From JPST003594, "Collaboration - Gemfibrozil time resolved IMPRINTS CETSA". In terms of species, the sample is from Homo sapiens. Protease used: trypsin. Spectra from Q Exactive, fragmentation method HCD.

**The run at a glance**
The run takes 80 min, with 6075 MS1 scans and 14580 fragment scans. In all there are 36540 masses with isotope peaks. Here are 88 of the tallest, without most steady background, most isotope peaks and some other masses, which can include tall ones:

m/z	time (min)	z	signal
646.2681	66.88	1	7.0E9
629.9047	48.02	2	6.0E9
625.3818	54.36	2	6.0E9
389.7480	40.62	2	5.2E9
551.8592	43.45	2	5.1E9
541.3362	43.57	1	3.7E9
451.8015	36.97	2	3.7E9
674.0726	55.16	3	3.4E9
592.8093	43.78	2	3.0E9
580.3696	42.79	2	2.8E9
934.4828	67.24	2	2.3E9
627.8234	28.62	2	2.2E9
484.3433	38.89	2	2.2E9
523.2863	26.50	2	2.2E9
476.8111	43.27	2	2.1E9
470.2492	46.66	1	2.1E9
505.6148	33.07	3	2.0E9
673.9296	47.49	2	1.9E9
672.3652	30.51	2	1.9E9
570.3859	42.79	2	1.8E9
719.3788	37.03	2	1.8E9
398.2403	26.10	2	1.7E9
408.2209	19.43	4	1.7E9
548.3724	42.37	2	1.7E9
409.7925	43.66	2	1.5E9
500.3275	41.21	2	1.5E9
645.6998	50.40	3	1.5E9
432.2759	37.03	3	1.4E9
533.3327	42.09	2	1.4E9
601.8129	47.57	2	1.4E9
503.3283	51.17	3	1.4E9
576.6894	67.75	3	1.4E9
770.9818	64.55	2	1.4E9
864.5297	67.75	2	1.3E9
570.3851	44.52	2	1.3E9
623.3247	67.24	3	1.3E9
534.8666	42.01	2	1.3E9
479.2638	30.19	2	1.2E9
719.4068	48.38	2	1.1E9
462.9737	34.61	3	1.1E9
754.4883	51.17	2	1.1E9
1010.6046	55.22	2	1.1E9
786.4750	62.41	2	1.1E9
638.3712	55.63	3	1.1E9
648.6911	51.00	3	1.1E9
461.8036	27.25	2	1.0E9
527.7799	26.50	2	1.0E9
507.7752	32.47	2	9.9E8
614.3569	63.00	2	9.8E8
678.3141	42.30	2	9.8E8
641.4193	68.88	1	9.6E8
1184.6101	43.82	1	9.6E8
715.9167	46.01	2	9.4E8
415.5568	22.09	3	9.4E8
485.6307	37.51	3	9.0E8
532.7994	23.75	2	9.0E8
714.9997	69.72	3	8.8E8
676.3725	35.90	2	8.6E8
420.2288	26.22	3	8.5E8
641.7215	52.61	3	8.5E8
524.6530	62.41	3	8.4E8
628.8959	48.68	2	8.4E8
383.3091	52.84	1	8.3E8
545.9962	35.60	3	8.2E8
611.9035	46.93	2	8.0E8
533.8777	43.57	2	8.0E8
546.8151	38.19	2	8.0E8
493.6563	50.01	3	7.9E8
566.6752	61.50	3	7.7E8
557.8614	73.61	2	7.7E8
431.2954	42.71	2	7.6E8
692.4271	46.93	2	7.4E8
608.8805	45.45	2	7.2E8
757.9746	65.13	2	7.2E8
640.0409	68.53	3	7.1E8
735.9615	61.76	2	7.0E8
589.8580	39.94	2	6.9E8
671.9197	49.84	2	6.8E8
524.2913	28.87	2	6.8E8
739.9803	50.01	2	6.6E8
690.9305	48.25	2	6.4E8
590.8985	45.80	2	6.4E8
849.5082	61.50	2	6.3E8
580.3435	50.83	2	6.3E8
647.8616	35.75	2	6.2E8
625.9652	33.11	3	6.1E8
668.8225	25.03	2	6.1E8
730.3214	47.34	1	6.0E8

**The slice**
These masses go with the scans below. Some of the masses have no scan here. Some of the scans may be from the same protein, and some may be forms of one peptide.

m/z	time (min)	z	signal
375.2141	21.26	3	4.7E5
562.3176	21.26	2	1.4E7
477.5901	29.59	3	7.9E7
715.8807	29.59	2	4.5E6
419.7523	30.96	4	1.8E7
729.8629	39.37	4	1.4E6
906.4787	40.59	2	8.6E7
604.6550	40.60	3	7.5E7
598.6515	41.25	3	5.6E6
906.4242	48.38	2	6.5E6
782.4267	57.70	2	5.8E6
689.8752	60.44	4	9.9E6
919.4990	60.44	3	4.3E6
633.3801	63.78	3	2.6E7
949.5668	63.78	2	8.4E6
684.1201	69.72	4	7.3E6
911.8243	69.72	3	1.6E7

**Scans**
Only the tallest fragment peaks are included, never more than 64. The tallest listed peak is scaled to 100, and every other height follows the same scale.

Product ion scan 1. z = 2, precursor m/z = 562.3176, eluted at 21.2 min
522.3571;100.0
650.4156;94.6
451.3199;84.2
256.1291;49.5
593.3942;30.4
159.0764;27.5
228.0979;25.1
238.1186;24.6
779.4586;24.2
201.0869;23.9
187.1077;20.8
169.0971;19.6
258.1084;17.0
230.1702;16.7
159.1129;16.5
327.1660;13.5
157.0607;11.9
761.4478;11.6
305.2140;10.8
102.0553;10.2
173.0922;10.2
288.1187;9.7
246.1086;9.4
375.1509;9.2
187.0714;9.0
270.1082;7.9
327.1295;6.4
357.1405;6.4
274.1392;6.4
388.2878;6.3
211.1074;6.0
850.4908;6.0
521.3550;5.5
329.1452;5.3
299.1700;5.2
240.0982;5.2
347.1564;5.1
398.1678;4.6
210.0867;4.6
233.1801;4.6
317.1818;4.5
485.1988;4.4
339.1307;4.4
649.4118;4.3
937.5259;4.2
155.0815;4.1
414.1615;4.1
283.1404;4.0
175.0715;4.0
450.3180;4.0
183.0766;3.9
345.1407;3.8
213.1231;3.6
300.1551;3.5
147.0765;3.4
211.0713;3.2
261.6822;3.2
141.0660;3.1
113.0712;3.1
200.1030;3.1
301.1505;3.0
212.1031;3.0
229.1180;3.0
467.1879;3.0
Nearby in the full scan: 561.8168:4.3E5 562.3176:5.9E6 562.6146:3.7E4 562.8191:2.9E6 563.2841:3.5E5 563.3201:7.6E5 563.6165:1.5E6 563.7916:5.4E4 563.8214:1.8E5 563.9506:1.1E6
Peak assignments: 451.32 y1 +K(tmtpro); 522.36 y2 +A; 593.39 y3 +A; 650.42 y4 +G; 779.46 y5 +E; 850.49 y6 +A; 937.53 y7 +S; 187.11 b2 +VS; 274.14 b3 +S; 761.45 y5-H2O; 169.10 b2-H2O; 256.13 b3-H2O; 327.17 b4-H2O; 159.11 a2; 141.07 internal SA-H2O; 147.08 internal SS-CO; 157.06 internal SS-H2O; 159.08 internal SA; 173.09 internal AE-CO; 175.07 internal SS; 183.08 internal AE-H2O; 187.07 internal EG; 200.10 internal GAA; 201.09 internal AE; 228.10 internal SSA-H2O; 240.10 internal AEG-H2O; 246.11 internal SSA; 258.11 internal AEG; 270.11 internal SAE-H2O; 288.12 internal SAE; 329.15 internal AEGA; 345.14 internal SAEG; 375.15 internal SSAE; 102.06 imm(E); 305.21 cleaved tag
ID: VSSAEGAAK(tmtpro) (confident, 99%)
From: Non-histone chromosomal protein HMG-14 (HMGN1, P05114)

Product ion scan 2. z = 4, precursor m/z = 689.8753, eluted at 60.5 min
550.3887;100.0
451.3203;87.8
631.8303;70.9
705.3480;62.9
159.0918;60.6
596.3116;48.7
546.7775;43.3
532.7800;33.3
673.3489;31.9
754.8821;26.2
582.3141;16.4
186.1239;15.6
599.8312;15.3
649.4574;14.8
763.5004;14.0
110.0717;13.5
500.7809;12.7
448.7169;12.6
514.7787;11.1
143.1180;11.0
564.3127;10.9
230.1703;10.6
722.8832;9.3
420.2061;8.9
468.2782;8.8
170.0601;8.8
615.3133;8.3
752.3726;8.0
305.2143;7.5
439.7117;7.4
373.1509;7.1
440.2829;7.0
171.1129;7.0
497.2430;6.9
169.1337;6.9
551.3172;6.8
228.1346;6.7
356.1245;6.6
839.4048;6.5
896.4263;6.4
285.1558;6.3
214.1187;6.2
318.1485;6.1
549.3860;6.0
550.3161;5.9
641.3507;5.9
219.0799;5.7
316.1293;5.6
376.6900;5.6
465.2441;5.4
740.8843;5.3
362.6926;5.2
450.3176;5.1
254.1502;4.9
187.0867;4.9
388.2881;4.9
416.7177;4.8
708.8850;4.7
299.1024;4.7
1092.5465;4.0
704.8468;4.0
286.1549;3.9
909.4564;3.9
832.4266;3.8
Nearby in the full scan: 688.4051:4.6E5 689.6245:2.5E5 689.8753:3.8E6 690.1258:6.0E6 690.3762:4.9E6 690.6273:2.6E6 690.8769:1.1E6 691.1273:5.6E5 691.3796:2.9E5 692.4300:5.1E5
Peak assignments: 451.32 y1 +K(tmtpro); 550.39 y2 +V; 649.46 y3 +V; 763.50 y4 +N; 468.28 b1 +(tmtpro)-Y; 615.31 b2 +M(ox); 752.37 b3 +H; 376.69 b3 2+; 839.40 b4 +S; 420.21 b4 2+; 896.43 b5 +G; 448.72 b5 2+; 497.24 b6 2+ +P; 1092.55 b7 +V; 546.78 b7 2+; 596.31 b8 2+ +V; 631.83 b9 2+ +A; 705.35 b10 2+ +M(ox); 754.88 b11 2+ +V; 551.32 b2-CH4SO; 832.43 b5-CH4SO; 439.71 b5-H2O 2+; 440.28 a1; 143.12 internal VA-CO; 171.11 internal VA; 186.12 internal NV-CO; 214.12 internal NV; 219.08 internal AM(ox); 228.13 internal LN; 254.15 internal GPV; 285.16 internal GLN; 286.15 internal VW; 316.13 internal WE; 318.15 internal VAM(ox); 373.15 internal WEG; 110.07 imm(H); 159.09 imm(W); 305.21 cleaved tag
ID: (tmtpro)-YM(ox)HSGPVVAM(ox)VWEGLNVVK(tmtpro) (confident, 99%)
From: a variant or close relative of Nucleoside diphosphate kinase B (NME2, P22392)

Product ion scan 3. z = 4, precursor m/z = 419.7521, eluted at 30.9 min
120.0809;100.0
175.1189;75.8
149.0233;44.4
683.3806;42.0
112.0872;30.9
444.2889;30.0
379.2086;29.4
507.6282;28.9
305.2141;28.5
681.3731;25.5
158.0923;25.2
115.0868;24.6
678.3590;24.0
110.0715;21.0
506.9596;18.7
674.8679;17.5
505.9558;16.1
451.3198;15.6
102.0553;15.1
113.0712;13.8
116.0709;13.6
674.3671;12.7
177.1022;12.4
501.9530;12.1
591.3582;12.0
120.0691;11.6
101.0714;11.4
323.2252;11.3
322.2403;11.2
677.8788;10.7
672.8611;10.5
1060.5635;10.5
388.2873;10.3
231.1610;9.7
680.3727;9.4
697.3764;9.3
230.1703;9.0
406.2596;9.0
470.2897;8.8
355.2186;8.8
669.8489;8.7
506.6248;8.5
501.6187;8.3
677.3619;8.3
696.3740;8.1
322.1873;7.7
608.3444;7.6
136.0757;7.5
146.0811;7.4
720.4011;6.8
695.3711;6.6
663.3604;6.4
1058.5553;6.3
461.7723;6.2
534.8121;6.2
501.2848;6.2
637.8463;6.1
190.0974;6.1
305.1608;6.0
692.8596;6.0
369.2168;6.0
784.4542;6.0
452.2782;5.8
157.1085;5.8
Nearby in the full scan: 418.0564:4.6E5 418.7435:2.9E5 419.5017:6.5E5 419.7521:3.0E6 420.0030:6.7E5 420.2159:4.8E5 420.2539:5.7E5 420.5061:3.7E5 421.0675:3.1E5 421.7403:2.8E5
Peak assignments: 175.12 y1 +R; 322.19 y2 +F; 379.21 y3 +G; 406.26 y4 2+ +K(tmtpro); 470.29 y5 2+ +Q; 534.81 y6 2+ +E; 608.34 y7 2+ +F; 231.16 b1 2+ +(tmtpro)-R; 369.22 b3 2+ +FE; 452.28 b6 3+ +QK(tmtpro)G; 157.11 y1-H2O; 158.09 y1-NH3; 305.16 y2-NH3; 461.77 y5-NH3 2+; 591.36 b2-NH3; 720.40 b3-NH3; 101.07 imm(Q); 102.06 imm(E); 112.09 imm(R-NH3); 120.08 imm(F); 305.21 cleaved tag
ID: (tmtpro)-RFEQK(tmtpro)GFR (confident, 99%)
From: Nucleoside diphosphate kinase B (NME2, P22392) (or a close relative)

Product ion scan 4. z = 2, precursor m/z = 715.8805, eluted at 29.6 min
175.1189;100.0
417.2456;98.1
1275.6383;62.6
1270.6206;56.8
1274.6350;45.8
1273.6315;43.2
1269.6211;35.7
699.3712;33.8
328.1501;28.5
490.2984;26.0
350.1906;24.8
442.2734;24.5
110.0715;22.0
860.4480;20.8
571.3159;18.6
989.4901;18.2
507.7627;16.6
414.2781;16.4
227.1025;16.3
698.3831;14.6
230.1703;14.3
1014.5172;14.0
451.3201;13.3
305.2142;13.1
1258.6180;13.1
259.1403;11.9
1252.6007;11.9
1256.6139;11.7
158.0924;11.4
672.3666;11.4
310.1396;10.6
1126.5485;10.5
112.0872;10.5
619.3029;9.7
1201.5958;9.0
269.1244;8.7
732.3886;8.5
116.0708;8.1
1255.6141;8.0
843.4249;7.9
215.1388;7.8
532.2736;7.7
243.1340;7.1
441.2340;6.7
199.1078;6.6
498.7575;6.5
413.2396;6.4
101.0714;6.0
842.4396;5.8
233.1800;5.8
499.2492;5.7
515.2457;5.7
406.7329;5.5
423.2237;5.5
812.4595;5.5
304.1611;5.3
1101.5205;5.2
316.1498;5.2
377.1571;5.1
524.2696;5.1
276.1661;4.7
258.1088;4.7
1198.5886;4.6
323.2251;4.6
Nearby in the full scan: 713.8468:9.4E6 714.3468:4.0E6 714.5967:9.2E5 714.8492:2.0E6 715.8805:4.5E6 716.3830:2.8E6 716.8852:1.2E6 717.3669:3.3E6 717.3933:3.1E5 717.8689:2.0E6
Peak assignments: 175.12 y1 +R; 304.16 y2 +E; 417.25 y3 +L; 532.27 y4 +D; 619.30 y5 +S; 732.39 y6 +I; 860.45 y7 +Q; 989.49 y8 +E; 442.27 b1 +(tmtpro)-H; 571.32 b2 +E; 699.37 b3 +Q; 812.46 b4 +I; 406.73 b4 2+; 1014.52 b6 +SD; 507.76 b6 2+; 158.09 y1-NH3; 515.25 y4-NH3; 842.44 y7-H2O; 843.42 y7-NH3; 498.76 b6-H2O 2+; 499.25 b6-NH3 2+; 414.28 a1; 215.14 internal LE-CO; 243.13 internal LE; 258.11 internal EQ; 316.15 internal ISD; 101.07 imm(Q); 110.07 imm(H); 112.09 imm(R-NH3); 305.21 cleaved tag
ID: (tmtpro)-HEQISDLER (confident, 99%)
From: Tripeptidyl-peptidase 2 (TPP2, P29144)

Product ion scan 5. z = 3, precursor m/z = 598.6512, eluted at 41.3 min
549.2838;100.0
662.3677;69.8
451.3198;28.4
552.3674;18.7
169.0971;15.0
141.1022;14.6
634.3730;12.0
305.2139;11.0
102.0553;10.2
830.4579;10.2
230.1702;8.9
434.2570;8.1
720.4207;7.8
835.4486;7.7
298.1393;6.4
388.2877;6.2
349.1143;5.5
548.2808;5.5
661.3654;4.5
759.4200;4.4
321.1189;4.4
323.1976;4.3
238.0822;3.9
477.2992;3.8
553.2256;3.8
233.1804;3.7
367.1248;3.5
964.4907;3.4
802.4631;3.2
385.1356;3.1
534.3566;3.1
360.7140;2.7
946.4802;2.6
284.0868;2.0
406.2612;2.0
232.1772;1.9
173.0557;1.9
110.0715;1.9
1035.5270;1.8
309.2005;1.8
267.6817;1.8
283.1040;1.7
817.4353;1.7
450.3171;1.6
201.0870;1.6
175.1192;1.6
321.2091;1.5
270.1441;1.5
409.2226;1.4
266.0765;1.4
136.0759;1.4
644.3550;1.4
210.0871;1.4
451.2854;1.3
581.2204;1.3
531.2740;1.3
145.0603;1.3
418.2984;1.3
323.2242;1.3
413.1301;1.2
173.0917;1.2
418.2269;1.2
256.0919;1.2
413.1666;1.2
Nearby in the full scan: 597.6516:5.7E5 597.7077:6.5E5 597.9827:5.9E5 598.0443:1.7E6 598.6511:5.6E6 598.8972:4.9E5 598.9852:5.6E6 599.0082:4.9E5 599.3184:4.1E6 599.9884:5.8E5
Peak assignments: 451.32 y1 +K(tmtpro); 552.37 y2 +T; 835.45 y5 +N(-nh3)GE; 418.23 y5 2+; 964.49 y6 +E; 1035.53 y7 +A; 434.26 b1 +(tmtpro)-E; 549.28 b2 +D; 662.37 b3 +L; 759.42 b4 +P; 830.46 b5 +A; 534.36 y2-H2O; 267.68 y2-H2O 2+; 720.42 y4-H2O; 360.71 y4-H2O 2+; 817.44 y5-H2O; 409.22 y5-H2O 2+; 946.48 y6-H2O; 531.27 b2-H2O; 644.36 b3-H2O; 406.26 a1; 634.37 a3; 802.46 a5; 141.10 internal PA-CO; 169.10 internal PA; 173.09 internal AE-CO; 201.09 internal AE; 266.08 internal EN(-nh3)G-H2O; 284.09 internal EN(-nh3)G; 298.14 internal PAE; 385.14 internal N(-nh3)GET; 413.13 internal EN(-nh3)GE; 581.22 internal PAEN(-nh3)GE; 102.06 imm(E); 305.21 cleaved tag
ID: (tmtpro)-EDLPAEN(-nh3)GETK(tmtpro) (leaning, 75%)
From: Non-histone chromosomal protein HMG-14 (HMGN1, P05114), if the peptide is right

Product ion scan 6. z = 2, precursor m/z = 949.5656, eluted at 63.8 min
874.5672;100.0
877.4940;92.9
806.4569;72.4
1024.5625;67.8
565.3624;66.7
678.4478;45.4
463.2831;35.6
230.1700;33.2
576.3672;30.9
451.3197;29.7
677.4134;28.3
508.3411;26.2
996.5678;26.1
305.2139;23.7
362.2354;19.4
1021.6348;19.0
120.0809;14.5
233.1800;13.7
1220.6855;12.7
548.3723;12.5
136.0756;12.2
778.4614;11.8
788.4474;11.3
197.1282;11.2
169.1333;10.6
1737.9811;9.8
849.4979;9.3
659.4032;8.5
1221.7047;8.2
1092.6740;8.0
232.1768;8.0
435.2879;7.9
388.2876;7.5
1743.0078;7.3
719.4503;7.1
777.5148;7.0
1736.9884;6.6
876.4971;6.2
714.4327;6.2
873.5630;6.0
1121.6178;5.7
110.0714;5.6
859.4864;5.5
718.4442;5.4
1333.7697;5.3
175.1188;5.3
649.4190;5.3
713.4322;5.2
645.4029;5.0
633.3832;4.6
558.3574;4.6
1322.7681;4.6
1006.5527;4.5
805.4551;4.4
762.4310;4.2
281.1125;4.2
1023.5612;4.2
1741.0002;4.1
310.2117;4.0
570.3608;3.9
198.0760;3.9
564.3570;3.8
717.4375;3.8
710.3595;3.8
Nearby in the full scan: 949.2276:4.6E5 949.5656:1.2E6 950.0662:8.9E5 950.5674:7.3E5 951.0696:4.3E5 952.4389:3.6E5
Peak assignments: 451.32 y1 +K(tmtpro); 508.34 y2 +G; 565.36 y3 +G; 678.45 y4 +L; 777.51 y5 +V; 874.57 y6 +P; 1021.63 y7 +F; 1092.67 y8 +A; 1221.70 y9 +E; 1322.77 y10 +T; 362.24 b1 +(tmtpro)-G; 463.28 b2 +T; 576.37 b3 +L; 677.41 b4 +T; 806.46 b5 +E; 877.49 b6 +A; 1024.56 b7 +F; 1121.62 b8 +P; 1220.69 b9 +V; 1333.77 b10 +L; 558.36 b3-H2O; 659.40 b4-H2O; 788.45 b5-H2O; 859.49 b6-H2O; 1006.55 b7-H2O; 435.29 a2; 548.37 a3; 649.42 a4; 778.46 a5; 849.50 a6; 996.57 a7; 169.13 internal PV-CO; 197.13 internal PV; 310.21 internal PVL; 120.08 imm(F); 305.21 cleaved tag
ID: (tmtpro)-GTLTEAFPVLGGK(tmtpro) (confident, 99%)
From: Tripeptidyl-peptidase 2 (TPP2, P29144)

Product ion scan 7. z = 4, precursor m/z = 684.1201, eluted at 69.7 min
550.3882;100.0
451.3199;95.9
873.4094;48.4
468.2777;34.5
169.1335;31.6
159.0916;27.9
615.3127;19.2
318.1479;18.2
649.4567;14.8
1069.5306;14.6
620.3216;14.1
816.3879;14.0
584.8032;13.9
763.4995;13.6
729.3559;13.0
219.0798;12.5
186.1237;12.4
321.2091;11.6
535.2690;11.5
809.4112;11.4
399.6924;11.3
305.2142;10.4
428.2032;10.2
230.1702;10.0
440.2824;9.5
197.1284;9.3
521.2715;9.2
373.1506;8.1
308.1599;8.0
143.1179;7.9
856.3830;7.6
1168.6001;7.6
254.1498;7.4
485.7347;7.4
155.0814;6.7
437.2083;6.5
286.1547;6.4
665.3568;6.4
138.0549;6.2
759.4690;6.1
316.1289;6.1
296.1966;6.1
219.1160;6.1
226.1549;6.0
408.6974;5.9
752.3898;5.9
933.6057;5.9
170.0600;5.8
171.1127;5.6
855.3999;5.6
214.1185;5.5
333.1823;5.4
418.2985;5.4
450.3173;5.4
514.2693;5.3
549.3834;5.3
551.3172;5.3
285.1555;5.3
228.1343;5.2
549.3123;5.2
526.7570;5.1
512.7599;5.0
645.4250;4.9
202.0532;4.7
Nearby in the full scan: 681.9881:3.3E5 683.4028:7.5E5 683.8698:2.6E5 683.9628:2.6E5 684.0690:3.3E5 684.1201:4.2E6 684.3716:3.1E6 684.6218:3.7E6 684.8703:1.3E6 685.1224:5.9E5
Peak assignments: 451.32 y1 +K(tmtpro); 550.39 y2 +V; 649.46 y3 +V; 763.50 y4 +N; 933.61 y6 +GL; 468.28 b1 +(tmtpro)-Y; 615.31 b2 +M(ox); 729.36 b3 +N; 816.39 b4 +S; 873.41 b5 +G; 1069.53 b7 +PV; 1168.60 b8 +V; 551.32 b2-CH4SO; 665.36 b3-CH4SO; 752.39 b4-CH4SO; 809.41 b5-CH4SO; 855.40 b5-H2O; 856.38 b5-NH3; 440.28 a1; 143.12 internal VA-CO; 155.08 internal GP; 169.13 internal PV-CO; 171.11 internal VA; 186.12 internal NV-CO; 197.13 internal PV; 214.12 internal NV; 219.08 internal AM(ox); 228.13 internal LN; 254.15 internal GPV; 285.16 internal GLN; 286.15 internal VW; 296.20 internal PVV; 316.13 internal WE; 318.15 internal VAM(ox); 373.15 internal WEG; 514.27 internal PVVAM(ox); 159.09 imm(W); 305.21 cleaved tag
ID: (tmtpro)-YM(ox)NSGPVVAM(ox)VWEGLNVVK(tmtpro) (confident, 99%)
From: Nucleoside diphosphate kinase B (NME2, P22392) (or a close relative)

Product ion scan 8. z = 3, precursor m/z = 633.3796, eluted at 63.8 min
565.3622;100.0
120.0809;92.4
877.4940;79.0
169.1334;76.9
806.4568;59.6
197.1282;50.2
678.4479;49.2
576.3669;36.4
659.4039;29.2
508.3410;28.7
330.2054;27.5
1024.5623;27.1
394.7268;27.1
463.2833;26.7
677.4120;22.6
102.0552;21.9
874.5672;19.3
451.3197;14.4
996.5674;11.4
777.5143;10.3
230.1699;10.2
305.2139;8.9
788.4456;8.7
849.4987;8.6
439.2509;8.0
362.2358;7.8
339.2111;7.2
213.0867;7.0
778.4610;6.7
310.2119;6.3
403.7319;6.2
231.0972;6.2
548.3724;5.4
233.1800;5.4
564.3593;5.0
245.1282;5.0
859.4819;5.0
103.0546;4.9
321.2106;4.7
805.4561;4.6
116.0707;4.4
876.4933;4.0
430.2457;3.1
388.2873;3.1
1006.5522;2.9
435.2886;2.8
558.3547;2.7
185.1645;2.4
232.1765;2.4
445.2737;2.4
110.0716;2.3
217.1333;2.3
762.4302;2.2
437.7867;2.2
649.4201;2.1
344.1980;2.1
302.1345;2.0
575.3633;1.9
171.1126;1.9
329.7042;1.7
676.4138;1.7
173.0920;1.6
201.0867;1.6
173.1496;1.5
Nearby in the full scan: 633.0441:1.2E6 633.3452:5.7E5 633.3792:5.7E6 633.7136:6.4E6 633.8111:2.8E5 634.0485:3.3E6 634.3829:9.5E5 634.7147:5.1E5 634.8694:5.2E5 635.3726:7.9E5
The same neutral mass as scan 6, in a different charge state and at about the same time. The peaks in common include scan 6's b6, b7, y1, y2, y3, y4, y5 and y6.
Peak assignments: 451.32 y1 +K(tmtpro); 508.34 y2 +G; 565.36 y3 +G; 678.45 y4 +L; 777.51 y5 +V; 874.57 y6 +P; 437.79 y6 2+; 362.24 b1 +(tmtpro)-G; 463.28 b2 +T; 576.37 b3 +L; 677.41 b4 +T; 806.46 b5 +E; 877.49 b6 +A; 1024.56 b7 +F; 445.27 b2-H2O; 558.35 b3-H2O; 659.40 b4-H2O; 788.45 b5-H2O; 859.48 b6-H2O; 1006.55 b7-H2O; 435.29 a2; 548.37 a3; 649.42 a4; 778.46 a5; 849.50 a6; 996.57 a7; 169.13 internal PV-CO; 171.11 internal LG; 173.09 internal EA-CO; 197.13 internal PV; 201.09 internal EA; 213.09 internal TE-H2O; 217.13 internal FP-CO; 231.10 internal TE; 245.13 internal FP; 302.13 internal TEA; 310.21 internal PVL; 344.20 internal FPV; 102.06 imm(E); 120.08 imm(F); 305.21 cleaved tag
ID: (tmtpro)-GTLTEAFPVLGGK(tmtpro) (confident, 99%)
From: Tripeptidyl-peptidase 2 (TPP2, P29144)

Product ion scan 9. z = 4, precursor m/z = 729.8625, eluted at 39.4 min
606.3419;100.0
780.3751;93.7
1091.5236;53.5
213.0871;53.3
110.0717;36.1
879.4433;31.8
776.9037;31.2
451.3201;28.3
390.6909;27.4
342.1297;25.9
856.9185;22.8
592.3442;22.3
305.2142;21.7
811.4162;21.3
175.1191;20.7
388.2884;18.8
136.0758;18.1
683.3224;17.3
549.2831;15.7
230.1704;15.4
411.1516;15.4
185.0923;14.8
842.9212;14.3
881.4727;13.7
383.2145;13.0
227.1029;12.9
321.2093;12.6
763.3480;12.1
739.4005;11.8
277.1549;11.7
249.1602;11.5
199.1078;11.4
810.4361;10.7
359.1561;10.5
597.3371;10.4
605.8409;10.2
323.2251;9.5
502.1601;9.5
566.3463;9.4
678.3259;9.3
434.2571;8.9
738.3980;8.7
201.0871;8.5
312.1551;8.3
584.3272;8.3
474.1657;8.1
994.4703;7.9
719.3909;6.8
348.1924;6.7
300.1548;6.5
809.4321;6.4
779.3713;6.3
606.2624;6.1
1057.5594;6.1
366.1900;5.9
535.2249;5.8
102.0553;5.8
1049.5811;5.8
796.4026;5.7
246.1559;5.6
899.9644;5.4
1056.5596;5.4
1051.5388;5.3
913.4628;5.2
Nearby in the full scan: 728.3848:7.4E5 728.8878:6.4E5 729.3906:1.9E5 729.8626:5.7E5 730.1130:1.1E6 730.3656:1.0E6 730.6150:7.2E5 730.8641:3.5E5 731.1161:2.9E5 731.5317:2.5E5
Peak assignments: 175.12 y1 +R; 246.16 y2 +A; 383.21 y3 +H; 683.32 y6 +GNE; 780.38 y7 +P; 390.69 y7 2+; 879.44 y8 +V; 994.47 y9 +D; 1091.52 y10 +P; 434.26 b1 +(tmtpro)-E; 549.28 b2 +D; 678.33 b3 +E; 779.37 b4 +T; 606.34 b5 2+ +K(tmtpro); 719.39 b7 2+ +PE; 776.90 b8 2+ +D; 856.92 b9 2+ +C(cam); 913.46 b10 2+ +I; 366.19 y3-NH3; 763.35 y7-NH3; 597.34 b5-H2O 2+; 185.09 internal PD-CO; 199.11 internal PE-CO; 213.09 internal PD; 227.10 internal PE; 312.16 internal PDV; 342.13 internal PED; 502.16 internal PEDC(cam); 535.22 internal PGNEH; 606.26 internal PGNEHA; 102.06 imm(E); 110.07 imm(H); 305.21 cleaved tag
ID: (tmtpro)-EDETK(tmtpro)PEDC(cam)IPDVPGNEHAR (confident, 99%)
From: Retinitis pigmentosa 9 protein (RP9, Q8TA86)

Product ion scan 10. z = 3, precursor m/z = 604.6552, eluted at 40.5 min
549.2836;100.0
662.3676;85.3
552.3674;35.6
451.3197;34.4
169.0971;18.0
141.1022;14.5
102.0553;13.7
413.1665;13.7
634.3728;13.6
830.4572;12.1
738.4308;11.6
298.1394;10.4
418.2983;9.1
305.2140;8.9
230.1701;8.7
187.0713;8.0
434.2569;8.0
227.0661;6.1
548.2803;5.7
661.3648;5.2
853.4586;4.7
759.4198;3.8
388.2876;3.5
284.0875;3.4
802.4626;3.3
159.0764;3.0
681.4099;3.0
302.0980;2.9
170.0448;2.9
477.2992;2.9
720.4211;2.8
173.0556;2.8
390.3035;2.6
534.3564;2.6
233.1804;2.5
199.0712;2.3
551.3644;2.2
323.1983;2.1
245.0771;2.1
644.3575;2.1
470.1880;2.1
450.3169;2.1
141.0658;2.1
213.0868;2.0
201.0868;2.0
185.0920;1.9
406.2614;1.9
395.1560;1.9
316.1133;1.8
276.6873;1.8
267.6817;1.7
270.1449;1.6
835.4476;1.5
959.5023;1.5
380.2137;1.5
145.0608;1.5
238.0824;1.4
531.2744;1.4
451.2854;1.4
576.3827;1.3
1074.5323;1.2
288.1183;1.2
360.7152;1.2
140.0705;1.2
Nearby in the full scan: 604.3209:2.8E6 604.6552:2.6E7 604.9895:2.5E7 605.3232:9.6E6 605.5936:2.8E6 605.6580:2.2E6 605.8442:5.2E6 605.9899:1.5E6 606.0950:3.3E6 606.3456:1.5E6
Peak assignments: 451.32 y1 +K(tmtpro); 552.37 y2 +T; 276.69 y2 2+; 681.41 y3 +E; 738.43 y4 +G; 853.46 y5 +N(deam); 434.26 b1 +(tmtpro)-E; 549.28 b2 +D; 662.37 b3 +L; 759.42 b4 +P; 830.46 b5 +A; 959.50 b6 +E; 1074.53 b7 +N(deam); 534.36 y2-H2O; 267.68 y2-H2O 2+; 720.42 y4-H2O; 360.72 y4-H2O 2+; 835.45 y5-H2O; 531.27 b2-H2O; 644.36 b3-H2O; 406.26 a1; 634.37 a3; 802.46 a5; 141.10 internal PA-CO; 145.06 internal N(deam)G-CO; 159.08 internal GE-CO; 169.10 internal PA; 173.06 internal N(deam)G; 187.07 internal GE; 201.09 internal AE; 227.07 internal EN(deam)-H2O; 245.08 internal EN(deam); 284.09 internal EN(deam)G-H2O; 288.12 internal GET; 298.14 internal PAE; 302.10 internal EN(deam)G; 316.11 internal AEN(deam); 413.17 internal PAEN(deam); 470.19 internal PAEN(deam)G; 102.06 imm(E); 305.21 cleaved tag
ID: (tmtpro)-EDLPAEN(deam)GETK(tmtpro) (confident, 99%)
From: Non-histone chromosomal protein HMG-14 (HMGN1, P05114)

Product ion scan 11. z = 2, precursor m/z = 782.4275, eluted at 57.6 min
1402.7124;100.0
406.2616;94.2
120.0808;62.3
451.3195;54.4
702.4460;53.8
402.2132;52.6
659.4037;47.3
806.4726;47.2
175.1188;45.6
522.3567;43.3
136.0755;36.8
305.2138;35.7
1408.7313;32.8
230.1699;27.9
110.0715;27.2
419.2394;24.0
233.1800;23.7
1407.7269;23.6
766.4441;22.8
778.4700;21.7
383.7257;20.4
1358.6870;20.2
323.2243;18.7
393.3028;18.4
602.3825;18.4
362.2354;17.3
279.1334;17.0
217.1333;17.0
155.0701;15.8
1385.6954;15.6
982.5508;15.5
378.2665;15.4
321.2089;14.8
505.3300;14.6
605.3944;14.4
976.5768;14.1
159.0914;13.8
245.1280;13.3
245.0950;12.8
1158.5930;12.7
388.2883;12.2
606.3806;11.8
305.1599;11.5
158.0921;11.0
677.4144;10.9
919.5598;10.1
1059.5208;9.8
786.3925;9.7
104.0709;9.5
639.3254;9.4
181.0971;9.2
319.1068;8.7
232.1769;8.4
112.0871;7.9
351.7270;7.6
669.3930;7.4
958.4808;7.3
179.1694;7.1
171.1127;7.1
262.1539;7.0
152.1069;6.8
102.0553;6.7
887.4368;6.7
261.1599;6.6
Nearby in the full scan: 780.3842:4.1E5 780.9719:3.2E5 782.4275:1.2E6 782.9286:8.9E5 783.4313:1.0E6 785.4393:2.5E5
Peak assignments: 175.12 y1 +R; 419.24 y3 +PF; 639.33 y5 +GY; 786.39 y6 +F; 887.44 y7 +T; 958.48 y8 +A; 1059.52 y9 +T; 1158.59 y10 +V; 406.26 b1 +(tmtpro)-T; 505.33 b2 +V; 606.38 b3 +T; 677.41 b4 +A; 982.55 b7 +TFG; 158.09 y1-NH3; 305.16 y2-NH3; 402.21 y3-NH3; 659.40 b4-H2O; 378.27 a1; 112.09 imm(R-NH3); 120.08 imm(F); 136.08 imm(Y); 305.21 cleaved tag
ID: (tmtpro)-TVTATFGYPFR (confident, 99%)
From: Synaptophysin-like protein 1 (SYPL1, Q16563)

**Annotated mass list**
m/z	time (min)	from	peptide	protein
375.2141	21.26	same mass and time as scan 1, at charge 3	VSSAEGAAK(tmtpro)	HMGN1
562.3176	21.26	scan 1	VSSAEGAAK(tmtpro)	HMGN1
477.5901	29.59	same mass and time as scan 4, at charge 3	(tmtpro)-HEQISDLER	TPP2
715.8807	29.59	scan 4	(tmtpro)-HEQISDLER	TPP2
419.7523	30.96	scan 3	(tmtpro)-RFEQK(tmtpro)GFR	NME2 (or a close relative)
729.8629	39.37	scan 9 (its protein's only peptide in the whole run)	(tmtpro)-EDETK(tmtpro)PEDC(cam)IPDVPGNEHAR	RP9 (rests on one peptide)
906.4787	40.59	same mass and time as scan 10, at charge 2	(tmtpro)-EDLPAEN(deam)GETK(tmtpro)	HMGN1
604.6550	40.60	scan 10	(tmtpro)-EDLPAEN(deam)GETK(tmtpro)	HMGN1
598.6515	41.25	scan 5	(tmtpro)-EDLPAEN(-nh3)GETK(tmtpro) (uncertain)	HMGN1, if the peptide is right
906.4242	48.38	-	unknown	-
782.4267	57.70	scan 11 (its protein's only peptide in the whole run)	(tmtpro)-TVTATFGYPFR	SYPL1 (rests on one peptide)
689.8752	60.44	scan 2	(tmtpro)-YM(ox)HSGPVVAM(ox)VWEGLNVVK(tmtpro)	a variant or close relative of NME2
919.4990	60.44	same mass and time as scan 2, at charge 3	(tmtpro)-YM(ox)HSGPVVAM(ox)VWEGLNVVK(tmtpro)	a variant or close relative of NME2
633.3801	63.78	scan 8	(tmtpro)-GTLTEAFPVLGGK(tmtpro)	TPP2
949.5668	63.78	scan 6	(tmtpro)-GTLTEAFPVLGGK(tmtpro)	TPP2
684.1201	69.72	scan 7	(tmtpro)-YM(ox)NSGPVVAM(ox)VWEGLNVVK(tmtpro)	NME2 (or a close relative)
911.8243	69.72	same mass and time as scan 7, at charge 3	(tmtpro)-YM(ox)NSGPVVAM(ox)VWEGLNVVK(tmtpro)	NME2 (or a close relative)

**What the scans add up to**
- Scans 1 and 10: 2 peptides of Non-histone chromosomal protein HMG-14 (HMGN1, P05114). These scans cover residues 6-14 and 72-82 of its 100 residues. Scan 5 may belong here too.
- Scans 2, 3 and 7: 3 peptides of Nucleoside diphosphate kinase B (NME2, P22392) or of its close relatives.
- Scans 4, 6 and 8: 2 peptides of Tripeptidyl-peptidase 2 (TPP2, P29144). These scans cover residues 716-728 and 894-902 of its 1249 residues.